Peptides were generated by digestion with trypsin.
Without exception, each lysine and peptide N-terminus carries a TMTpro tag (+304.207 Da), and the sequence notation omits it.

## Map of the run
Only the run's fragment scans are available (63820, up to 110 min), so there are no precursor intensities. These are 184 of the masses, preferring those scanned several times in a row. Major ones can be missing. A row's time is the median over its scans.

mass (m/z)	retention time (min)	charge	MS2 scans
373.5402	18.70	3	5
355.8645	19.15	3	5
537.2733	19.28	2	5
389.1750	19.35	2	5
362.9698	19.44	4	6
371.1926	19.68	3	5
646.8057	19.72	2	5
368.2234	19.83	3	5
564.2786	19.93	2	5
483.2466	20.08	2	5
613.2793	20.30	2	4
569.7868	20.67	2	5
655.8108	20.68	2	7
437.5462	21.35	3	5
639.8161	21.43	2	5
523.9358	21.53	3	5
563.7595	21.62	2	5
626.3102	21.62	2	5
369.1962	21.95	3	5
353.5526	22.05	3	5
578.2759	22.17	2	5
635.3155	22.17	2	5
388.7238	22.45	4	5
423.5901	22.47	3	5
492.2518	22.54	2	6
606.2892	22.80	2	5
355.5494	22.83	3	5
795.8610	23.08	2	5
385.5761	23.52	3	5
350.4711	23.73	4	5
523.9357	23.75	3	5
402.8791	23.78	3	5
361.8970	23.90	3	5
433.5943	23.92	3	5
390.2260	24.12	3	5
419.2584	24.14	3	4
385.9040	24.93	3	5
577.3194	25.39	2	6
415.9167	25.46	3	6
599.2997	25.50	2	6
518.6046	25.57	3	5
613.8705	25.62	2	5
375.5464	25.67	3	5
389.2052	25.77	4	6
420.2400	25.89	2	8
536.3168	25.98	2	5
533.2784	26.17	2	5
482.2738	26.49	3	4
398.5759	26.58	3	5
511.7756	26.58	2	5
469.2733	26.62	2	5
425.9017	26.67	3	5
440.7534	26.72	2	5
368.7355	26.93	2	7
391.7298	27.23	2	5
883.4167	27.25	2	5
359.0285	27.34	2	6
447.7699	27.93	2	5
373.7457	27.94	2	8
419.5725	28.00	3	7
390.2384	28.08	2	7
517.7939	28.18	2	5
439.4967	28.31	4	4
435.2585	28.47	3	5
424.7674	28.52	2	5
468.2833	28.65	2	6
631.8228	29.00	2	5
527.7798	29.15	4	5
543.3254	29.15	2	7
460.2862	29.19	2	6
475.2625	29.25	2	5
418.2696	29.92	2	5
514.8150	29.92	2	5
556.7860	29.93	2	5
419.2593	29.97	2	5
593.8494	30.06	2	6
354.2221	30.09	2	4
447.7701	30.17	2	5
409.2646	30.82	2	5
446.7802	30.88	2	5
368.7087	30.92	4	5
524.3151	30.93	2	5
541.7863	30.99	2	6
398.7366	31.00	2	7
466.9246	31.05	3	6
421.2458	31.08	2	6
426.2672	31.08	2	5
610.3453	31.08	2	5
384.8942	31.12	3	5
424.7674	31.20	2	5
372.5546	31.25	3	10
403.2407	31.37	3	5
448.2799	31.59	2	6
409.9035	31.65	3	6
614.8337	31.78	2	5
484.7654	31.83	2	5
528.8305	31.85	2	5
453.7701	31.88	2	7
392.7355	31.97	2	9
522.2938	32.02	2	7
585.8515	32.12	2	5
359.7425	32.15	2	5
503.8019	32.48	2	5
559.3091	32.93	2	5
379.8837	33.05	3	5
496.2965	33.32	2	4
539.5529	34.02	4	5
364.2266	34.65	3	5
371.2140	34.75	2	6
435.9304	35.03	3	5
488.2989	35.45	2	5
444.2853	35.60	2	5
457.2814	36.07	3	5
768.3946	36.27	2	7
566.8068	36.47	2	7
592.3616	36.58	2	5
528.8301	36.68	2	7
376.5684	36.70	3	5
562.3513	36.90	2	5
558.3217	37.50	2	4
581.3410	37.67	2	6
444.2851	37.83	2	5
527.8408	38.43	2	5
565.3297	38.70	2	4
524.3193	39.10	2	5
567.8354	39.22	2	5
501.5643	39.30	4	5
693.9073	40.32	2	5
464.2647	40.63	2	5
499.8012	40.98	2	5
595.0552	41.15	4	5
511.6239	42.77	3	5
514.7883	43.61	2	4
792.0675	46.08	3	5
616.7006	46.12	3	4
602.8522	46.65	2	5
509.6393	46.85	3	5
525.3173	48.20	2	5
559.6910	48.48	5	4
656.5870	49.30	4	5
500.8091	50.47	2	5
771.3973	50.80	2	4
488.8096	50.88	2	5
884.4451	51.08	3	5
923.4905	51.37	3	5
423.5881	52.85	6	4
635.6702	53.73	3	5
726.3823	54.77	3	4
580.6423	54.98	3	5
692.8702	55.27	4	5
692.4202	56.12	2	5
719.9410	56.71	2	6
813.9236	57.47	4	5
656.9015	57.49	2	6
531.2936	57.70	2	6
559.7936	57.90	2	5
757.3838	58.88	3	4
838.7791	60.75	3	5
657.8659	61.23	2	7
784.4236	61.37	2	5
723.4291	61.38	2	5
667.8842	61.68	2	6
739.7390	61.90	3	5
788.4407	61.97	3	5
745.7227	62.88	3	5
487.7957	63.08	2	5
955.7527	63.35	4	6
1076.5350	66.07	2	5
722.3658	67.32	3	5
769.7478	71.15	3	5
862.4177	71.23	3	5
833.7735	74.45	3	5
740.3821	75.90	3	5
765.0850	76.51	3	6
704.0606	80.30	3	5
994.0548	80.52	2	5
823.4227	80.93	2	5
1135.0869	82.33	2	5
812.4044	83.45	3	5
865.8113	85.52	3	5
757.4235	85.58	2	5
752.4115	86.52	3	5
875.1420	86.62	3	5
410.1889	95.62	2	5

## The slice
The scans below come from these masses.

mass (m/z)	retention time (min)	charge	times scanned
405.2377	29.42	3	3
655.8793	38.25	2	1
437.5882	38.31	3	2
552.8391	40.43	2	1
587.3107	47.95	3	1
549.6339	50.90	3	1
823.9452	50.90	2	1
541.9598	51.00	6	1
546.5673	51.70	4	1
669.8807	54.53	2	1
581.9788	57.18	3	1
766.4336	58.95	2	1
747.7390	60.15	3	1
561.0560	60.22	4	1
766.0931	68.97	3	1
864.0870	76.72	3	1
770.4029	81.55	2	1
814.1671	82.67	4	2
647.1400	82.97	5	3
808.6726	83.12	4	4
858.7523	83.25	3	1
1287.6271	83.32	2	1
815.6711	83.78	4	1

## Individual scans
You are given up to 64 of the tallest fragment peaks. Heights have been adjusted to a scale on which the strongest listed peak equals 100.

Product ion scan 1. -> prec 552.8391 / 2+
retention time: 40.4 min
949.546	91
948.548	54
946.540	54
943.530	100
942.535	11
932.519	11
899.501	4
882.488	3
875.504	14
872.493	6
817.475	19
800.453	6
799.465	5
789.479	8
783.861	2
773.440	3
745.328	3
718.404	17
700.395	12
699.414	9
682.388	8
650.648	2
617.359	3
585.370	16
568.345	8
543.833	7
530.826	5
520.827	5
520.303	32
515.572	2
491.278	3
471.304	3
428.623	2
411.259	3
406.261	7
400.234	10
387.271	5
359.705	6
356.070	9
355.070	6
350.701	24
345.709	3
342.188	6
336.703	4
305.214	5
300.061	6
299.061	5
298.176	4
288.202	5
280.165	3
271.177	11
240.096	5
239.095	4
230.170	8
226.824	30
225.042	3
Ion assignments: 288.20 is y2+ | 387.27 is y3+ | 585.37 is y5+ | 699.41 is y6+ | 406.26 is b1+ | 520.30 is b2+ | 617.36 is b3+ | 718.40 is b4+ | 817.48 is b5+ | 271.18 is y2-NH3+ | 568.35 is y5-NH3+ | 682.39 is y6-NH3+ | 700.40 is b4-H2O+ | 799.47 is b5-H2O+ | 800.45 is b5-NH3+ | 789.48 is a5+ | 543.83 is p-H2O++ | 280.17 is internal-PTV-H2O | 298.18 is internal-PTV | 411.26 is internal-PTVI | 305.21 is whole tag
Interpretation: TNPTVIR
Confidence: 98%
Close rivals: none found

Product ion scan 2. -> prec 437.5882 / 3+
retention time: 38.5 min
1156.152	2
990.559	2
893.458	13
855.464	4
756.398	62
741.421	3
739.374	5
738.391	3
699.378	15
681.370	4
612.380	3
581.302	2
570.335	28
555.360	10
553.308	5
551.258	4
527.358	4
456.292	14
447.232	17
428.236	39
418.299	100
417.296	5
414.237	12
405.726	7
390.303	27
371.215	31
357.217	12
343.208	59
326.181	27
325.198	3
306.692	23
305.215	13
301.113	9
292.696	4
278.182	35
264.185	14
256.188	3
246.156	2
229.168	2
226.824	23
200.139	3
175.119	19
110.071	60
Ion assignments: 175.12 is y1+ | 246.16 is y2+ | 343.21 is y3+ | 456.29 is y4+ | 570.34 is y5+ | 699.38 is y6+ | 756.40 is y7+ | 893.46 is y8+ | 447.23 is y8++ | 418.30 is b1+ | 555.36 is b2+ | 278.18 is b2++ | 612.38 is b3+ | 306.69 is b3++ | 741.42 is b4+ | 371.22 is b4++ | 855.46 is b5+ | 428.24 is b5++ | 325.20 is y3-H2O+ | 326.18 is y3-NH3+ | 553.31 is y5-NH3+ | 681.37 is y6-H2O+ | 738.39 is y7-H2O+ | 739.37 is y7-NH3+ | 390.30 is a1+ | 527.36 is a2+ | 301.11 is internal-GEN | 110.07 is immonium H | 305.22 is whole tag
Interpretation: LHGENIPAR
Confidence: 99%
Close rivals: none found

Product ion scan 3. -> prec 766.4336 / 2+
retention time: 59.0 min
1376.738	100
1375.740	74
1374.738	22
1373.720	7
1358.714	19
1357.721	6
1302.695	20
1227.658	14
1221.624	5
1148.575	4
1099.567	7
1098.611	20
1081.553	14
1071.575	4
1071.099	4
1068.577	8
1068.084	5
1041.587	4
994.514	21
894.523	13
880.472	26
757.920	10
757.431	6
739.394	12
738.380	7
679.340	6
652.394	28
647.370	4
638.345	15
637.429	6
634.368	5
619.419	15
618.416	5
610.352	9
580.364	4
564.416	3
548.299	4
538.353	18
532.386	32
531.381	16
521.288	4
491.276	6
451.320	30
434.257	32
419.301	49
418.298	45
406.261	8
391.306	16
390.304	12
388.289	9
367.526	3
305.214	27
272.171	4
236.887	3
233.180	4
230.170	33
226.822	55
Ion assignments: 451.32 is y1+ | 538.35 is y2+ | 652.39 is y3+ | 894.52 is y5+ | 1041.59 is y6+ | 1098.61 is y7+ | 434.26 is b1+ | 491.28 is b2+ | 638.35 is b3+ | 880.47 is b5+ | 994.51 is b6+ | 1081.55 is b7+ | 406.26 is a1+ | 610.35 is a3+ | 757.43 is p-H2O++ | 757.92 is p-NH3++ | 305.21 is whole tag
Interpretation: EGFELNSK
Confidence: 99%
Close rivals: none found

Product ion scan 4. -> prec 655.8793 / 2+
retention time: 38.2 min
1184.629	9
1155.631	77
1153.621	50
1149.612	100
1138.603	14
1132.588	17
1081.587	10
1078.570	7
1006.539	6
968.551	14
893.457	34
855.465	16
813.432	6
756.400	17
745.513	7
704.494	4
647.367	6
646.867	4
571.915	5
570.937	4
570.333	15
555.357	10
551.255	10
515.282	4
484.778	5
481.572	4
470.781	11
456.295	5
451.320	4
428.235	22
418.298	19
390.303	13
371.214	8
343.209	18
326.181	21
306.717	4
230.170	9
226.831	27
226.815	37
Same neutral mass as scan 2, in a different charge state and at about the same time. The peaks in common include that scan's b4++, b5+, b5++, y3+, y4+, y5+, y7+ and y8+.
Ion assignments: 343.21 is y3+ | 456.30 is y4+ | 570.33 is y5+ | 756.40 is y7+ | 893.46 is y8+ | 418.30 is b1+ | 555.36 is b2+ | 371.21 is b4++ | 855.47 is b5+ | 428.24 is b5++ | 968.55 is b6+ | 484.78 is b6++ | 326.18 is y3-NH3+ | 390.30 is a1+ | 646.87 is p-H2O++ | 647.37 is p-NH3++
Interpretation: LHGENIPAR
Confidence: 99%
Close rivals: none found

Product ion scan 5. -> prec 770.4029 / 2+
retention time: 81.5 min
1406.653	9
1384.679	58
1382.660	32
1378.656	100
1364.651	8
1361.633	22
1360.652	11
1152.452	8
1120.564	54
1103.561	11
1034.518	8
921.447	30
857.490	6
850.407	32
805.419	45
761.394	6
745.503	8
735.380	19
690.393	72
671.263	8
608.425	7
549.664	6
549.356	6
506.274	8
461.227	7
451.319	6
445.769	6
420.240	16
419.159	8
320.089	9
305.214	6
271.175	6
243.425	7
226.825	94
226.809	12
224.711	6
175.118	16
Ion assignments: 175.12 is y1+ | 506.27 is y4+ | 690.39 is y6+ | 805.42 is y7+ | 1120.56 is y10+ | 420.24 is b1+ | 735.38 is b4+ | 850.41 is b5+ | 921.45 is b6+ | 271.18 is y2-NH3+ | 761.39 is p-H2O++ | 305.21 is whole tag
Interpretation: DSLDDAISMLR
Confidence: 99%
Close rivals: none found

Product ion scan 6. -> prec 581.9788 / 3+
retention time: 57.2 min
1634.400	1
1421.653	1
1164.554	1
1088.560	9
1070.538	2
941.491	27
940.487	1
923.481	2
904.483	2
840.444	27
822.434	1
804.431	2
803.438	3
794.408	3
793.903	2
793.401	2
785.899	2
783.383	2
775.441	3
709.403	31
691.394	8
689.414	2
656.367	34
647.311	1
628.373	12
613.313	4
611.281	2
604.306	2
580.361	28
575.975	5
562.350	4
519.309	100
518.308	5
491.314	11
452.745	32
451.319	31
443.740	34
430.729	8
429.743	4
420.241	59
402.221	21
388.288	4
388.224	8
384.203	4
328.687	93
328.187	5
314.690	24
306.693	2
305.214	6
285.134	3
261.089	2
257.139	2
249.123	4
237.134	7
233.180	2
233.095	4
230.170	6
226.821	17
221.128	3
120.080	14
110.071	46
Ion assignments: 451.32 is y1+ | 580.36 is y2+ | 709.40 is y3+ | 840.44 is y4+ | 941.49 is y5+ | 1088.56 is y6+ | 613.31 is y7++ | 420.24 is b1+ | 519.31 is b2+ | 656.37 is b3+ | 328.69 is b3++ | 803.44 is b4+ | 402.22 is b4++ | 904.48 is b5+ | 452.75 is b5++ | 647.31 is b8++ | 562.35 is y2-H2O+ | 691.39 is y3-H2O+ | 822.43 is y4-H2O+ | 923.48 is y5-H2O+ | 604.31 is y7-H2O++ | 443.74 is b5-H2O++ | 491.31 is a2+ | 628.37 is a3+ | 775.44 is a4+ | 575.98 is p-H2O+++ | 221.13 is internal-FT-CO | 233.10 is internal-TM | 237.13 is internal-VH | 249.12 is internal-FT | 257.14 is internal-HF-CO | 261.09 is internal-ME | 285.13 is internal-HF | 384.20 is internal-VHF | 110.07 is immonium H | 120.08 is immonium F | 305.21 is whole tag
Interpretation: DVHFTMEEK
Confidence: 99%
Close rivals: none found

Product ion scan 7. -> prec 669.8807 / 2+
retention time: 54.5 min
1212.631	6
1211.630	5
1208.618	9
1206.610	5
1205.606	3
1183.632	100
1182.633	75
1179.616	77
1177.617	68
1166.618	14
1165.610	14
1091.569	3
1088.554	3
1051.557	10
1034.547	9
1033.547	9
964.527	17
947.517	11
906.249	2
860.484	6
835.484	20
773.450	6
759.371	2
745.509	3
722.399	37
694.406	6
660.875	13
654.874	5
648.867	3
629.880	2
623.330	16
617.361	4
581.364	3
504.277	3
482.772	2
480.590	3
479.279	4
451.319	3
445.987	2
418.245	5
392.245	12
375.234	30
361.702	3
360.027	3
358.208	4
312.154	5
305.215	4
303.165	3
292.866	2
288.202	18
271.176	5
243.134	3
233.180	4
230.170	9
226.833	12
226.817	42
Ion assignments: 288.20 is y2+ | 375.23 is y3+ | 504.28 is y4+ | 617.36 is y5+ | 773.45 is y7+ | 860.48 is y8+ | 947.52 is y9+ | 392.25 is b1+ | 479.28 is b2+ | 623.33 is b4+ | 722.40 is b5+ | 835.48 is b6+ | 964.53 is b7+ | 1051.56 is b8+ | 271.18 is y2-NH3+ | 358.21 is y3-NH3+ | 1033.55 is b8-H2O+ | 694.41 is a5+ | 660.88 is p-H2O++ | 305.22 is whole tag | 1034.55 is b8-H2O+ isotope
Interpretation: SSSGVLESIR
Confidence: 99%
Close rivals: none found

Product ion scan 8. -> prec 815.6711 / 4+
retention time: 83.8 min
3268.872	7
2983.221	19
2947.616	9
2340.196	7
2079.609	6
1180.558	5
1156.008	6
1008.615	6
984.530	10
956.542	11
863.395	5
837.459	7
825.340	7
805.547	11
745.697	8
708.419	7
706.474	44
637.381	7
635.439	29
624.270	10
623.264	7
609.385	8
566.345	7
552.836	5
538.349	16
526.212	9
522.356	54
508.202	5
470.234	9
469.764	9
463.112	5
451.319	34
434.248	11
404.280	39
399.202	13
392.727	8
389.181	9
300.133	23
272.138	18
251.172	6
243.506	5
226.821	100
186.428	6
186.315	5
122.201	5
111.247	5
Ion assignments: 451.32 is y1+ | 566.35 is y2+ | 637.38 is y3+ | 708.42 is y4+ | 837.46 is y5+ | 404.28 is b1+ | 956.54 is b7+
Interpretation: VPPEGTAPVGFEPYQYATDVEAAS[+27.9949]K
Confidence: 35%
Close rivals: none found

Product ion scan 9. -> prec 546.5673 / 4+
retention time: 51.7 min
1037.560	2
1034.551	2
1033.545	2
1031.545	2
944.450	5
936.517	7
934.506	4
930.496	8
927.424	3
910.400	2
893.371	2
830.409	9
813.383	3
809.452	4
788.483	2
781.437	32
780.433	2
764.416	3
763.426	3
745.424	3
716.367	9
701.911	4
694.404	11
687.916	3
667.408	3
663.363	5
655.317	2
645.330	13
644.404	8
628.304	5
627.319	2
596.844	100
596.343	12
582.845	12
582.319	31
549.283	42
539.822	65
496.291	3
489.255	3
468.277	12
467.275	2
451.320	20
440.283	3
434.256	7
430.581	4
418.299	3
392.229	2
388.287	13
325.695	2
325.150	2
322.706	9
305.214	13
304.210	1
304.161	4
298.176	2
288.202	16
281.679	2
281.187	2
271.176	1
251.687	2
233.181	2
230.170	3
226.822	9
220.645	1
Ion assignments: 451.32 is y1+ | 694.40 is y3+ | 781.44 is y4+ | 496.29 is y6++ | 434.26 is b1+ | 549.28 is b2+ | 539.82 is b4++ | 596.84 is b5++ | 701.91 is b7++ | 745.42 is b8++ | 281.68 is y2-NH3++ | 763.43 is y4-H2O+ | 764.42 is y4-NH3+ | 298.18 is internal-PLS | 644.40 is internal-PKN | 305.21 is whole tag
Interpretation: EDPKNPLSDQK
Confidence: 99%
Close rivals: none found
Probable co-eluting peptide: YNLNNAQNDLR/3 at m/z 546.96, with 288.20 is y2+ | 582.32 is b2+ | 645.33 is y5+ | 716.37 is y6+ | 809.45 is b4+ | 830.41 is y7+ | 944.45 is y8+

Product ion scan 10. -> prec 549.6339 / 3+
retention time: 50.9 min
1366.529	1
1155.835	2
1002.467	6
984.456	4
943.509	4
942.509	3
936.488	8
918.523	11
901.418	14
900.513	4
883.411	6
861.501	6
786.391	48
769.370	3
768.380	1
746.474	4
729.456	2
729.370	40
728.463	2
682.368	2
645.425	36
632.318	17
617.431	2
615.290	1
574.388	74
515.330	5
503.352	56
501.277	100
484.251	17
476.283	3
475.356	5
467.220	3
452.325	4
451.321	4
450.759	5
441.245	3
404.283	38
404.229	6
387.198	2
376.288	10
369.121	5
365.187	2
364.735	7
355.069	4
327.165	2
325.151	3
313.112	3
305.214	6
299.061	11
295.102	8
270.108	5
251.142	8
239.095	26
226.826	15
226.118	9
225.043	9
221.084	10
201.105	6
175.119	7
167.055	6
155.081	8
Ion assignments: 175.12 is y1+ | 404.23 is y3+ | 501.28 is y4+ | 251.14 is y4++ | 632.32 is y5+ | 729.37 is y6+ | 365.19 is y6++ | 786.39 is y7+ | 901.42 is y8+ | 1002.47 is y9+ | 404.28 is b1+ | 503.35 is b2+ | 574.39 is b3+ | 645.43 is b4+ | 746.47 is b5+ | 861.50 is b6+ | 918.52 is b7+ | 387.20 is y3-NH3+ | 484.25 is y4-NH3+ | 615.29 is y5-NH3+ | 768.38 is y7-H2O+ | 769.37 is y7-NH3+ | 883.41 is y8-H2O+ | 984.46 is y9-H2O+ | 728.46 is b5-H2O+ | 900.51 is b7-H2O+ | 376.29 is a1+ | 475.36 is a2+ | 617.43 is a4+ | 155.08 is internal-GP | 226.12 is internal-PQ | 270.11 is internal-DGP | 327.17 is internal-PQT | 305.21 is whole tag
Interpretation: VVAATDGPMPQTR
Confidence: 99%
Close rivals: none found

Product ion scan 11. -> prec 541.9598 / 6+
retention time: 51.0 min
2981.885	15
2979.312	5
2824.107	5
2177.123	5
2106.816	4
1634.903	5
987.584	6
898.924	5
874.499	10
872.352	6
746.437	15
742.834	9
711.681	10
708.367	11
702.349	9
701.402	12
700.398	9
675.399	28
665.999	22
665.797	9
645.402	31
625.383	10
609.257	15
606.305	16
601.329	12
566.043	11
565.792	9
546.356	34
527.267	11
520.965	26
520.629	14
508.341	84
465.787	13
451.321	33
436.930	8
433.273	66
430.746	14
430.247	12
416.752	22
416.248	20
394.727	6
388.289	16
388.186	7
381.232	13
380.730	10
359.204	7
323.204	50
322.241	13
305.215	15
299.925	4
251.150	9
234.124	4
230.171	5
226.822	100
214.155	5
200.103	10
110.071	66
Ion assignments: 451.32 is y1+ | 508.34 is y2+ | 645.40 is y3+ | 323.20 is y3++ | 465.79 is y6++ | 436.93 is y10+++ | 708.37 is y17+++ | 433.27 is b1+ | 546.36 is b2+ | 675.40 is b3+ | 746.44 is b4+ | 874.50 is b5+ | 987.58 is b6+ | 666.00 is b15+++ | 711.68 is b16+++ | 200.10 is internal-AQ | 251.15 is internal-LH | 110.07 is immonium H | 305.22 is whole tag
Interpretation: QLEAQLHDANERNDGHAIATIHGK
Confidence: 99%
Close rivals: none found

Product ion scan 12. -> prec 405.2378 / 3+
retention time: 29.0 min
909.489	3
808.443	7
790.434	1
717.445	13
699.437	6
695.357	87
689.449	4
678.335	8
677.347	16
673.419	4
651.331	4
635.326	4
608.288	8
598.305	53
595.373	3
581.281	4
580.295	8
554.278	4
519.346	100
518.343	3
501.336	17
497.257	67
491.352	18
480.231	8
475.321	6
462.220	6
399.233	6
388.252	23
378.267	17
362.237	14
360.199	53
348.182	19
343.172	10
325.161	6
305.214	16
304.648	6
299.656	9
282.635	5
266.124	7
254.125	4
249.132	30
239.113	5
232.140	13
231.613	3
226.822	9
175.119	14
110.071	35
Ion assignments: 175.12 is y1+ | 232.14 is y2+ | 360.20 is y3+ | 497.26 is y4+ | 249.13 is y4++ | 598.31 is y5+ | 299.66 is y5++ | 695.36 is y6+ | 348.18 is y6++ | 808.44 is y7+ | 519.35 is b2+ | 717.45 is b4+ | 343.17 is y3-NH3+ | 480.23 is y4-NH3+ | 580.30 is y5-H2O+ | 581.28 is y5-NH3+ | 677.35 is y6-H2O+ | 678.34 is y6-NH3+ | 790.43 is y7-H2O+ | 501.34 is b2-H2O+ | 699.44 is b4-H2O+ | 378.27 is a1+ | 491.35 is a2+ | 689.45 is a4+ | 399.23 is p-H2O+++ | 239.11 is internal-TH | 266.12 is internal-HQ | 110.07 is immonium H | 305.21 is whole tag
Interpretation: TIPTHQGR
Confidence: 99%
Close rivals: none found

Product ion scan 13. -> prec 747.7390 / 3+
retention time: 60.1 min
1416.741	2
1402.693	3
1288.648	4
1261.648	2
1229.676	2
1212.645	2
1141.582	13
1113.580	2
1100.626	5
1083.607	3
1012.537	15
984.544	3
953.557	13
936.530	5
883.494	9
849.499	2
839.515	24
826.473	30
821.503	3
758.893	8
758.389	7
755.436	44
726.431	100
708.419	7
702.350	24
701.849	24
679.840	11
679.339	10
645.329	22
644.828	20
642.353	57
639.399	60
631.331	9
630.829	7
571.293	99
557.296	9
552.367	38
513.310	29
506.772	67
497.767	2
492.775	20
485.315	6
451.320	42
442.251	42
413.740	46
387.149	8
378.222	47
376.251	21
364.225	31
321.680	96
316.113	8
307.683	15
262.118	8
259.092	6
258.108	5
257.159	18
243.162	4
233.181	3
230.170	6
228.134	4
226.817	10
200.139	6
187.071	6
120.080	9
Ion assignments: 451.32 is y1+ | 552.37 is y2+ | 639.40 is y3+ | 726.43 is y4+ | 839.52 is y5+ | 953.56 is y6+ | 1100.63 is y7+ | 1229.68 is y8+ | 376.25 is b1+ | 513.31 is b2+ | 257.16 is b2++ | 642.35 is b3+ | 321.68 is b3++ | 755.44 is b4+ | 378.22 is b4++ | 826.47 is b5+ | 413.74 is b5++ | 883.49 is b6+ | 442.25 is b6++ | 1012.54 is b7+ | 506.77 is b7++ | 1141.58 is b8+ | 571.29 is b8++ | 1288.65 is b9+ | 644.83 is b9++ | 1402.69 is b10+ | 701.85 is b10++ | 758.39 is b11++ | 708.42 is y4-H2O+ | 821.50 is y5-H2O+ | 936.53 is y6-NH3+ | 1083.61 is y7-NH3+ | 1212.65 is y8-NH3+ | 497.77 is b7-H2O++ | 485.32 is a2+ | 984.54 is a7+ | 1113.58 is a8+ | 187.07 is internal-GE | 200.14 is internal-NL-CO | 228.13 is internal-NL | 258.11 is internal-AGE | 259.09 is internal-EE | 262.12 is internal-FN | 316.11 is internal-GEE | 387.15 is internal-AGEE | 120.08 is immonium F | 645.33 is b9++ isotope | 702.35 is b10++ isotope | 758.89 is b11++ isotope
Interpretation: AHEIAGEEFNLSSTK
Confidence: 99%
Close rivals: none found

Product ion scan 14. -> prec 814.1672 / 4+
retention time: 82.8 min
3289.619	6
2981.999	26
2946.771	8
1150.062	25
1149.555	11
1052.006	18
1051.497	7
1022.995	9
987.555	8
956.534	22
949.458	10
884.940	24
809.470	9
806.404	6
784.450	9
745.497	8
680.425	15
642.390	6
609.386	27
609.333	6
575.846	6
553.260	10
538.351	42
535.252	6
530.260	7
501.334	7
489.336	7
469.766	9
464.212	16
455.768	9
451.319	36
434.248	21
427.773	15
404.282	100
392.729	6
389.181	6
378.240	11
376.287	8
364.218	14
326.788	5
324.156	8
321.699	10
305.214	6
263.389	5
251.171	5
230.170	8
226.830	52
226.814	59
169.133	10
Ion assignments: 451.32 is y1+ | 538.35 is y2+ | 609.39 is y3+ | 680.43 is y4+ | 809.47 is y5+ | 884.94 is y13++ | 949.46 is y14++ | 1023.00 is y15++ | 1051.50 is y16++ | 1149.56 is y18++ | 404.28 is b1+ | 501.33 is b2+ | 784.45 is b5+ | 956.53 is b7+ | 376.29 is a1+ | 324.16 is internal-PPE | 389.18 is internal-PYQ | 464.21 is internal-QYAT | 530.26 is internal-PVGFE | 553.26 is internal-PPEGTA | 305.21 is whole tag | 1150.06 is y18++ isotope
Interpretation: VPPEGTAPVGFEPYQYATDVEAASK and a sodium ion in place of a proton (+21.982 Da), position not fixed by the fragments
Confidence: 90%
Close rivals: none found

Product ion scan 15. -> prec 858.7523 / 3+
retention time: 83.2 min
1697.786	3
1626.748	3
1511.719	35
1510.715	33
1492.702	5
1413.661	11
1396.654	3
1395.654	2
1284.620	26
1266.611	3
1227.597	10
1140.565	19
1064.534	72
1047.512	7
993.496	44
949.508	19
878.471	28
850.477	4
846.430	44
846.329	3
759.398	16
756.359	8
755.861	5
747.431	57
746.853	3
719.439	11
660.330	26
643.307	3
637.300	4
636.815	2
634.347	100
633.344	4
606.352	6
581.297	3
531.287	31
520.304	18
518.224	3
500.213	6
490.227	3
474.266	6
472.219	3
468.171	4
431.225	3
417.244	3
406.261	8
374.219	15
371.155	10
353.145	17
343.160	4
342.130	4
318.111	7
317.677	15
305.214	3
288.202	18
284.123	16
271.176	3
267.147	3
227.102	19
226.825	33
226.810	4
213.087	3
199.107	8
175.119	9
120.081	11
Ion assignments: 175.12 is y1+ | 288.20 is y2+ | 417.24 is y3+ | 474.27 is y4+ | 531.29 is y5+ | 660.33 is y6+ | 759.40 is y7+ | 846.43 is y8+ | 993.50 is y9+ | 1140.57 is y10+ | 1227.60 is y11+ | 1284.62 is y12+ | 1413.66 is y13+ | 1510.72 is y14+ | 755.86 is y14++ | 406.26 is b1+ | 520.30 is b2+ | 634.35 is b3+ | 747.43 is b4+ | 878.47 is b5+ | 949.51 is b6+ | 1064.53 is b7+ | 271.18 is y2-NH3+ | 643.31 is y6-NH3+ | 1266.61 is y12-H2O+ | 1395.65 is y13-H2O+ | 1492.70 is y14-H2O+ | 746.85 is y14-H2O++ | 1047.51 is b7-NH3+ | 606.35 is a3+ | 719.44 is a4+ | 850.48 is a5+ | 199.11 is internal-PE-CO | 213.09 is internal-DP | 227.10 is internal-PE | 284.12 is internal-ADP | 318.11 is internal-MAD | 342.13 is internal-DPE | 343.16 is internal-VEGG | 371.16 is internal-PEGS | 518.22 is internal-PEGSF | 120.08 is immonium F | 305.21 is whole tag | 756.36 is y14++ isotope | 1396.65 is y13-H2O+ isotope | 1511.72 is y14+ isotope
Interpretation: TNNLMADPEGSFFSVEGGEIR
Confidence: 99%
Close rivals: none found

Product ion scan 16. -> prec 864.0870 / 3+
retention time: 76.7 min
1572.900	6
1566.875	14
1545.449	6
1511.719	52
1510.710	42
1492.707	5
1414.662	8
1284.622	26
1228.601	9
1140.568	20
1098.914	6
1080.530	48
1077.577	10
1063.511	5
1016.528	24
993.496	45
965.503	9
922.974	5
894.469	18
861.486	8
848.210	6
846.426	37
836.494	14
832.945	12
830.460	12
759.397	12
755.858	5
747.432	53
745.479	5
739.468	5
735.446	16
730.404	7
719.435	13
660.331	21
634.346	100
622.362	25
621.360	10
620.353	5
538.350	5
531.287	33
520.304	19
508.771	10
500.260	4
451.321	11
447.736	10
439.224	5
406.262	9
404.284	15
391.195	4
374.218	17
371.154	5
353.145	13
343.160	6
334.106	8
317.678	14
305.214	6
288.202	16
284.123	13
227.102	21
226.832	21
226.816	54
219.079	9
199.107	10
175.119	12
Against scan 15, the neutral mass is about 16.00 Da heavier. The peaks in common include that scan's y6+, y7+, y8+, y9+, y10+, y12+, y14+ and y14++. Shifted by that mass: that scan's b5+ to 894.47, b6+ to 965.50, b7+ to 1080.53.
Ion assignments: 175.12 is y1+ | 288.20 is y2+ | 531.29 is y5+ | 660.33 is y6+ | 759.40 is y7+ | 846.43 is y8+ | 993.50 is y9+ | 1140.57 is y10+ | 1284.62 is y12+ | 1510.71 is y14+ | 755.86 is y14++ | 406.26 is b1+ | 520.30 is b2+ | 634.35 is b3+ | 747.43 is b4+ | 894.47 is b5+ | 965.50 is b6+ | 1080.53 is b7+ | 1492.71 is y14-H2O+ | 730.40 is b4-NH3+ | 1016.53 is b7-CH4SO+ | 1063.51 is b7-NH3+ | 719.44 is a4+ | 199.11 is internal-PE-CO | 219.08 is internal-M[+15.9949]A | 227.10 is internal-PE | 284.12 is internal-ADP | 334.11 is internal-M[+15.9949]AD | 343.16 is internal-VEGG | 371.15 is internal-PEGS | 305.21 is whole tag | 1511.72 is y14+ isotope
Interpretation: TNNLM[+15.9949]ADPEGSFFSVEGGEIR
Confidence: 99%
Close rivals: none found

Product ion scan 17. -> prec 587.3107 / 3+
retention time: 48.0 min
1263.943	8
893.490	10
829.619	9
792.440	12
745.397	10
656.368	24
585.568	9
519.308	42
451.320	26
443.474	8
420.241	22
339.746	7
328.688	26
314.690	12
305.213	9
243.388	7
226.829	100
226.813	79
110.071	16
Compared with scan 6, the neutral mass is about 16.00 Da heavier. Shared peaks include that scan's b1+, b2+, b3+, b3++ and y1+.
Ion assignments: 451.32 is y1+ | 420.24 is b1+ | 519.31 is b2+ | 656.37 is b3+ | 328.69 is b3++ | 792.44 is y4-CH4SO+ | 893.49 is y5-CH4SO+ | 110.07 is immonium H | 305.21 is whole tag
Interpretation: DVHFTM[+15.9949]EEK
Confidence: 98%
Close rivals: none found

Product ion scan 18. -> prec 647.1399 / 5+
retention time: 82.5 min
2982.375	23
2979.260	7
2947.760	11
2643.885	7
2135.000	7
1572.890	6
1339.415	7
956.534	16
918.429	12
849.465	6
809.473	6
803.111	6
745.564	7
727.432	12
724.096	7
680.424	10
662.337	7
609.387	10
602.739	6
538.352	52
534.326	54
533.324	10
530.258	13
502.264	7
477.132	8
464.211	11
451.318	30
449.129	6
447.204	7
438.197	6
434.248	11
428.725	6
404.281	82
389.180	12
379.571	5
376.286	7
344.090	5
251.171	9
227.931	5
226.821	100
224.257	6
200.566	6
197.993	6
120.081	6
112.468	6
Compared with scan 14, the neutral mass is about 21.98 Da lighter. The peaks in common include scan 14's b1+, b7+, y1+, y2+, y3+, y4+ and y5+.
Ion assignments: 451.32 is y1+ | 538.35 is y2+ | 609.39 is y3+ | 680.42 is y4+ | 809.47 is y5+ | 404.28 is b1+ | 727.43 is b4+ | 956.53 is b7+ | 376.29 is a1+ | 389.18 is internal-PYQ | 464.21 is internal-QYAT | 530.26 is internal-PVGFE | 120.08 is immonium F
Interpretation: VPPEGTAPVGFEPYQYATDVEAASK
Confidence: 90%
Close rivals: none found

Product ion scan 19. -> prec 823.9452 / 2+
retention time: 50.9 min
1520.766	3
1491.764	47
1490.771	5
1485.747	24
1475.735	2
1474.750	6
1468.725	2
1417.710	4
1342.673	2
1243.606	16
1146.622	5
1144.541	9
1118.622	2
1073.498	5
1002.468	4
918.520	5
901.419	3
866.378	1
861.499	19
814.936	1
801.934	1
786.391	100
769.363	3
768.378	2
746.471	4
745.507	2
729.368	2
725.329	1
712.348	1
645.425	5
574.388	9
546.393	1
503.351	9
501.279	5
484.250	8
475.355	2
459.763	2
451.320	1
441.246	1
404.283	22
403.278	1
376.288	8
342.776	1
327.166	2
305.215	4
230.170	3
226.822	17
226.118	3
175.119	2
The same neutral mass as scan 10, at another charge and at about the same time. Shared peaks include that scan's b6+, b7+, y1+, y4+, y6+, y7+, y8+ and y9+.
Ion assignments: 175.12 is y1+ | 501.28 is y4+ | 729.37 is y6+ | 786.39 is y7+ | 901.42 is y8+ | 1002.47 is y9+ | 1073.50 is y10+ | 1144.54 is y11+ | 1243.61 is y12+ | 404.28 is b1+ | 503.35 is b2+ | 574.39 is b3+ | 645.43 is b4+ | 746.47 is b5+ | 861.50 is b6+ | 918.52 is b7+ | 1146.62 is b9+ | 484.25 is y4-NH3+ | 712.35 is y6-NH3+ | 768.38 is y7-H2O+ | 769.36 is y7-NH3+ | 376.29 is a1+ | 475.36 is a2+ | 546.39 is a3+ | 1118.62 is a9+ | 814.94 is p-H2O++ | 226.12 is internal-PQ | 327.17 is internal-PQT | 305.22 is whole tag
Interpretation: VVAATDGPMPQTR
Confidence: 99%
Close rivals: none found

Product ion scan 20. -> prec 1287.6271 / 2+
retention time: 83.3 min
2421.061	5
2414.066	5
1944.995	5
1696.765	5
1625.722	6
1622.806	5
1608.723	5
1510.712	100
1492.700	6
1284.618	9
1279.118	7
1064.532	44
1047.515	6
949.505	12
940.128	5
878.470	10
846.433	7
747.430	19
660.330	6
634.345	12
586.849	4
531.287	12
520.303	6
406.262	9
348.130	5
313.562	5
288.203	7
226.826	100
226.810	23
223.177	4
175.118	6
Same neutral mass as scan 15, at another charge and at about the same time. The peaks in common include that scan's b7+, y1+, y2+, y5+, y6+, y8+, y12+ and y14+.
Ion assignments: 175.12 is y1+ | 288.20 is y2+ | 531.29 is y5+ | 660.33 is y6+ | 846.43 is y8+ | 1284.62 is y12+ | 1510.71 is y14+ | 1696.77 is y16+ | 406.26 is b1+ | 520.30 is b2+ | 634.35 is b3+ | 747.43 is b4+ | 878.47 is b5+ | 949.51 is b6+ | 1064.53 is b7+ | 1492.70 is y14-H2O+ | 1608.72 is y15-NH3+ | 1047.52 is b7-NH3+ | 1279.12 is p-NH3++
Interpretation: TNNLMADPEGSFFSVEGGEIR
Confidence: 99%
Close rivals: none found

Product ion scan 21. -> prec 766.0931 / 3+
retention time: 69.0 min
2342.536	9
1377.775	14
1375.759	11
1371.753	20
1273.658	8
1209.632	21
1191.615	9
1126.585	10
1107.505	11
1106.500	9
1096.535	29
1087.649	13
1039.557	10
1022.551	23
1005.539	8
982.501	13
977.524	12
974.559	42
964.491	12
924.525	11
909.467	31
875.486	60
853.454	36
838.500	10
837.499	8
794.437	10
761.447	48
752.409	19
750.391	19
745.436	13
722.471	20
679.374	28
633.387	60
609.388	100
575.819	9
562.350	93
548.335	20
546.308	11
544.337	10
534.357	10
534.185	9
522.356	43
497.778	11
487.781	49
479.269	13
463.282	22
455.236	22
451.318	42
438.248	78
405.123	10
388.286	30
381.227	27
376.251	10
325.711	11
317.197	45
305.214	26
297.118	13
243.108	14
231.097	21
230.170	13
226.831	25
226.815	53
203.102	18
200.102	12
Ion assignments: 752.41 is y4+ | 853.45 is y5+ | 982.50 is y6+ | 1096.54 is y7+ | 1209.63 is y8+ | 376.25 is b1+ | 463.28 is b2+ | 562.35 is b3+ | 633.39 is b4+ | 761.45 is b5+ | 875.49 is b6+ | 974.56 is b7+ | 1087.65 is b8+ | 964.49 is y6-H2O+ | 1191.62 is y8-H2O+ | 544.34 is b3-H2O+ | 534.36 is a3+ | 305.21 is whole tag
Interpretation: ASVAQNVILNETKDDA
Confidence: 99%
Close rivals: none found

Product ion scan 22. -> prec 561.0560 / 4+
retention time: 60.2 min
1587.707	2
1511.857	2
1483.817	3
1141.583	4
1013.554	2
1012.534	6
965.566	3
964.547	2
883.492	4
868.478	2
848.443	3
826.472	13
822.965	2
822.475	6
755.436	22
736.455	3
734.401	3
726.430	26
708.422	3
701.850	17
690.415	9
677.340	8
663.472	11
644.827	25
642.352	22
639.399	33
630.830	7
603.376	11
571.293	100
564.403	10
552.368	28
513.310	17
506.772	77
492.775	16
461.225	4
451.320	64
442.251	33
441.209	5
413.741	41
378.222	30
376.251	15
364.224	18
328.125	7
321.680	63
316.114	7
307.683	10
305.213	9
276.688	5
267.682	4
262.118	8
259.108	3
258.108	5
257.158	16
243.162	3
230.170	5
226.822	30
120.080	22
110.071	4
Same neutral mass as scan 13, at another charge and at about the same time. Shared peaks include that scan's b8+, b8++, b9++, b10++, y1+, y2+, y3+ and y4+.
Ion assignments: 451.32 is y1+ | 552.37 is y2+ | 276.69 is y2++ | 639.40 is y3+ | 726.43 is y4+ | 376.25 is b1+ | 513.31 is b2+ | 257.16 is b2++ | 642.35 is b3+ | 321.68 is b3++ | 755.44 is b4+ | 378.22 is b4++ | 826.47 is b5+ | 413.74 is b5++ | 883.49 is b6+ | 442.25 is b6++ | 1012.53 is b7+ | 506.77 is b7++ | 1141.58 is b8+ | 571.29 is b8++ | 644.83 is b9++ | 701.85 is b10++ | 267.68 is y2-H2O++ | 708.42 is y4-H2O+ | 258.11 is internal-AGE | 262.12 is internal-FN | 316.11 is internal-GEE | 110.07 is immonium H | 120.08 is immonium F | 305.21 is whole tag
Interpretation: AHEIAGEEFNLSSTK
Confidence: 99%
Close rivals: none found

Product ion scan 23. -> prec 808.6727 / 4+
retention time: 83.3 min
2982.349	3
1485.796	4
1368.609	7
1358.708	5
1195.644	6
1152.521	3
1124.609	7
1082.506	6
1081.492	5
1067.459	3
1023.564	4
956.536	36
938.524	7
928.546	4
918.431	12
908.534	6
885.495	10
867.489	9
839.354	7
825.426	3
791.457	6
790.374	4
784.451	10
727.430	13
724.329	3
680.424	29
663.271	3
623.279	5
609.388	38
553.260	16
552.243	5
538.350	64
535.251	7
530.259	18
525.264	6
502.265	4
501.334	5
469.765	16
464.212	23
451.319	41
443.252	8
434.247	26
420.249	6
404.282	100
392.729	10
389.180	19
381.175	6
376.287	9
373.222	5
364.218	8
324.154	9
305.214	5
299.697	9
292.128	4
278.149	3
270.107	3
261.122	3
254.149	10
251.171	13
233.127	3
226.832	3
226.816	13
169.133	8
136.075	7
The same neutral mass as scan 18, at another charge. Recurring here: that scan's b1+, b4+, b7+, y1+, y2+, y3+ and y4+.
Ion assignments: 451.32 is y1+ | 538.35 is y2+ | 609.39 is y3+ | 680.42 is y4+ | 908.53 is y6+ | 1023.56 is y7+ | 1124.61 is y8+ | 1195.64 is y9+ | 1358.71 is y10+ | 825.43 is y12++ | 404.28 is b1+ | 501.33 is b2+ | 727.43 is b4+ | 784.45 is b5+ | 885.50 is b6+ | 956.54 is b7+ | 1485.80 is b12+ | 791.46 is y5-H2O+ | 867.49 is b6-H2O+ | 938.52 is b7-H2O+ | 376.29 is a1+ | 928.55 is a7+ | 233.13 is internal-PY-CO | 254.15 is internal-PVG | 261.12 is internal-PY | 292.13 is internal-YQ | 324.15 is internal-PPE | 381.18 is internal-PPEG | 389.18 is internal-PYQ | 464.21 is internal-QYAT | 530.26 is internal-PVGFE | 552.24 is internal-PYQY | 553.26 is internal-PPEGTA | 623.28 is internal-PYQYA | 724.33 is internal-PYQYAT | 136.08 is immonium Y | 305.21 is whole tag
Interpretation: VPPEGTAPVGFEPYQYATDVEAASK
Confidence: 99%
Close rivals: none found

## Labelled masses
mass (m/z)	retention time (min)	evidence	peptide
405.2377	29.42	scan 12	TIPTHQGR
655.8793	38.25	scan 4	LHGENIPAR
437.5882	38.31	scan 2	LHGENIPAR
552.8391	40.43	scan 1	TNPTVIR
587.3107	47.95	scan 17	DVHFTM[+15.9949]EEK
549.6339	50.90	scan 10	VVAATDGPMPQTR
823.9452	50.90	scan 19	VVAATDGPMPQTR
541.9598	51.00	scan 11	QLEAQLHDANERNDGHAIATIHGK
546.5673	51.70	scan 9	EDPKNPLSDQK
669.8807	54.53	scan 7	SSSGVLESIR
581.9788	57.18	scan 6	DVHFTMEEK
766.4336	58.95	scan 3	EGFELNSK
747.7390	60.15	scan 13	AHEIAGEEFNLSSTK
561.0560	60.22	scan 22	AHEIAGEEFNLSSTK
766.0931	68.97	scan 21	ASVAQNVILNETKDDA
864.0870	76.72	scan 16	TNNLM[+15.9949]ADPEGSFFSVEGGEIR
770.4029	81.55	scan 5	DSLDDAISMLR
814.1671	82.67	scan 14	VPPEGTAPVGFEPYQYATDVEAASK with a sodium ion in place of a proton (+21.982 Da) (unlocalised)
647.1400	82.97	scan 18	VPPEGTAPVGFEPYQYATDVEAASK
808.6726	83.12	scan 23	VPPEGTAPVGFEPYQYATDVEAASK
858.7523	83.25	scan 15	TNNLMADPEGSFFSVEGGEIR
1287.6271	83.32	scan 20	TNNLMADPEGSFFSVEGGEIR
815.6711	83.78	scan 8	VPPEGTAPVGFEPYQYATDVEAAS[+27.9949]K (only a guess)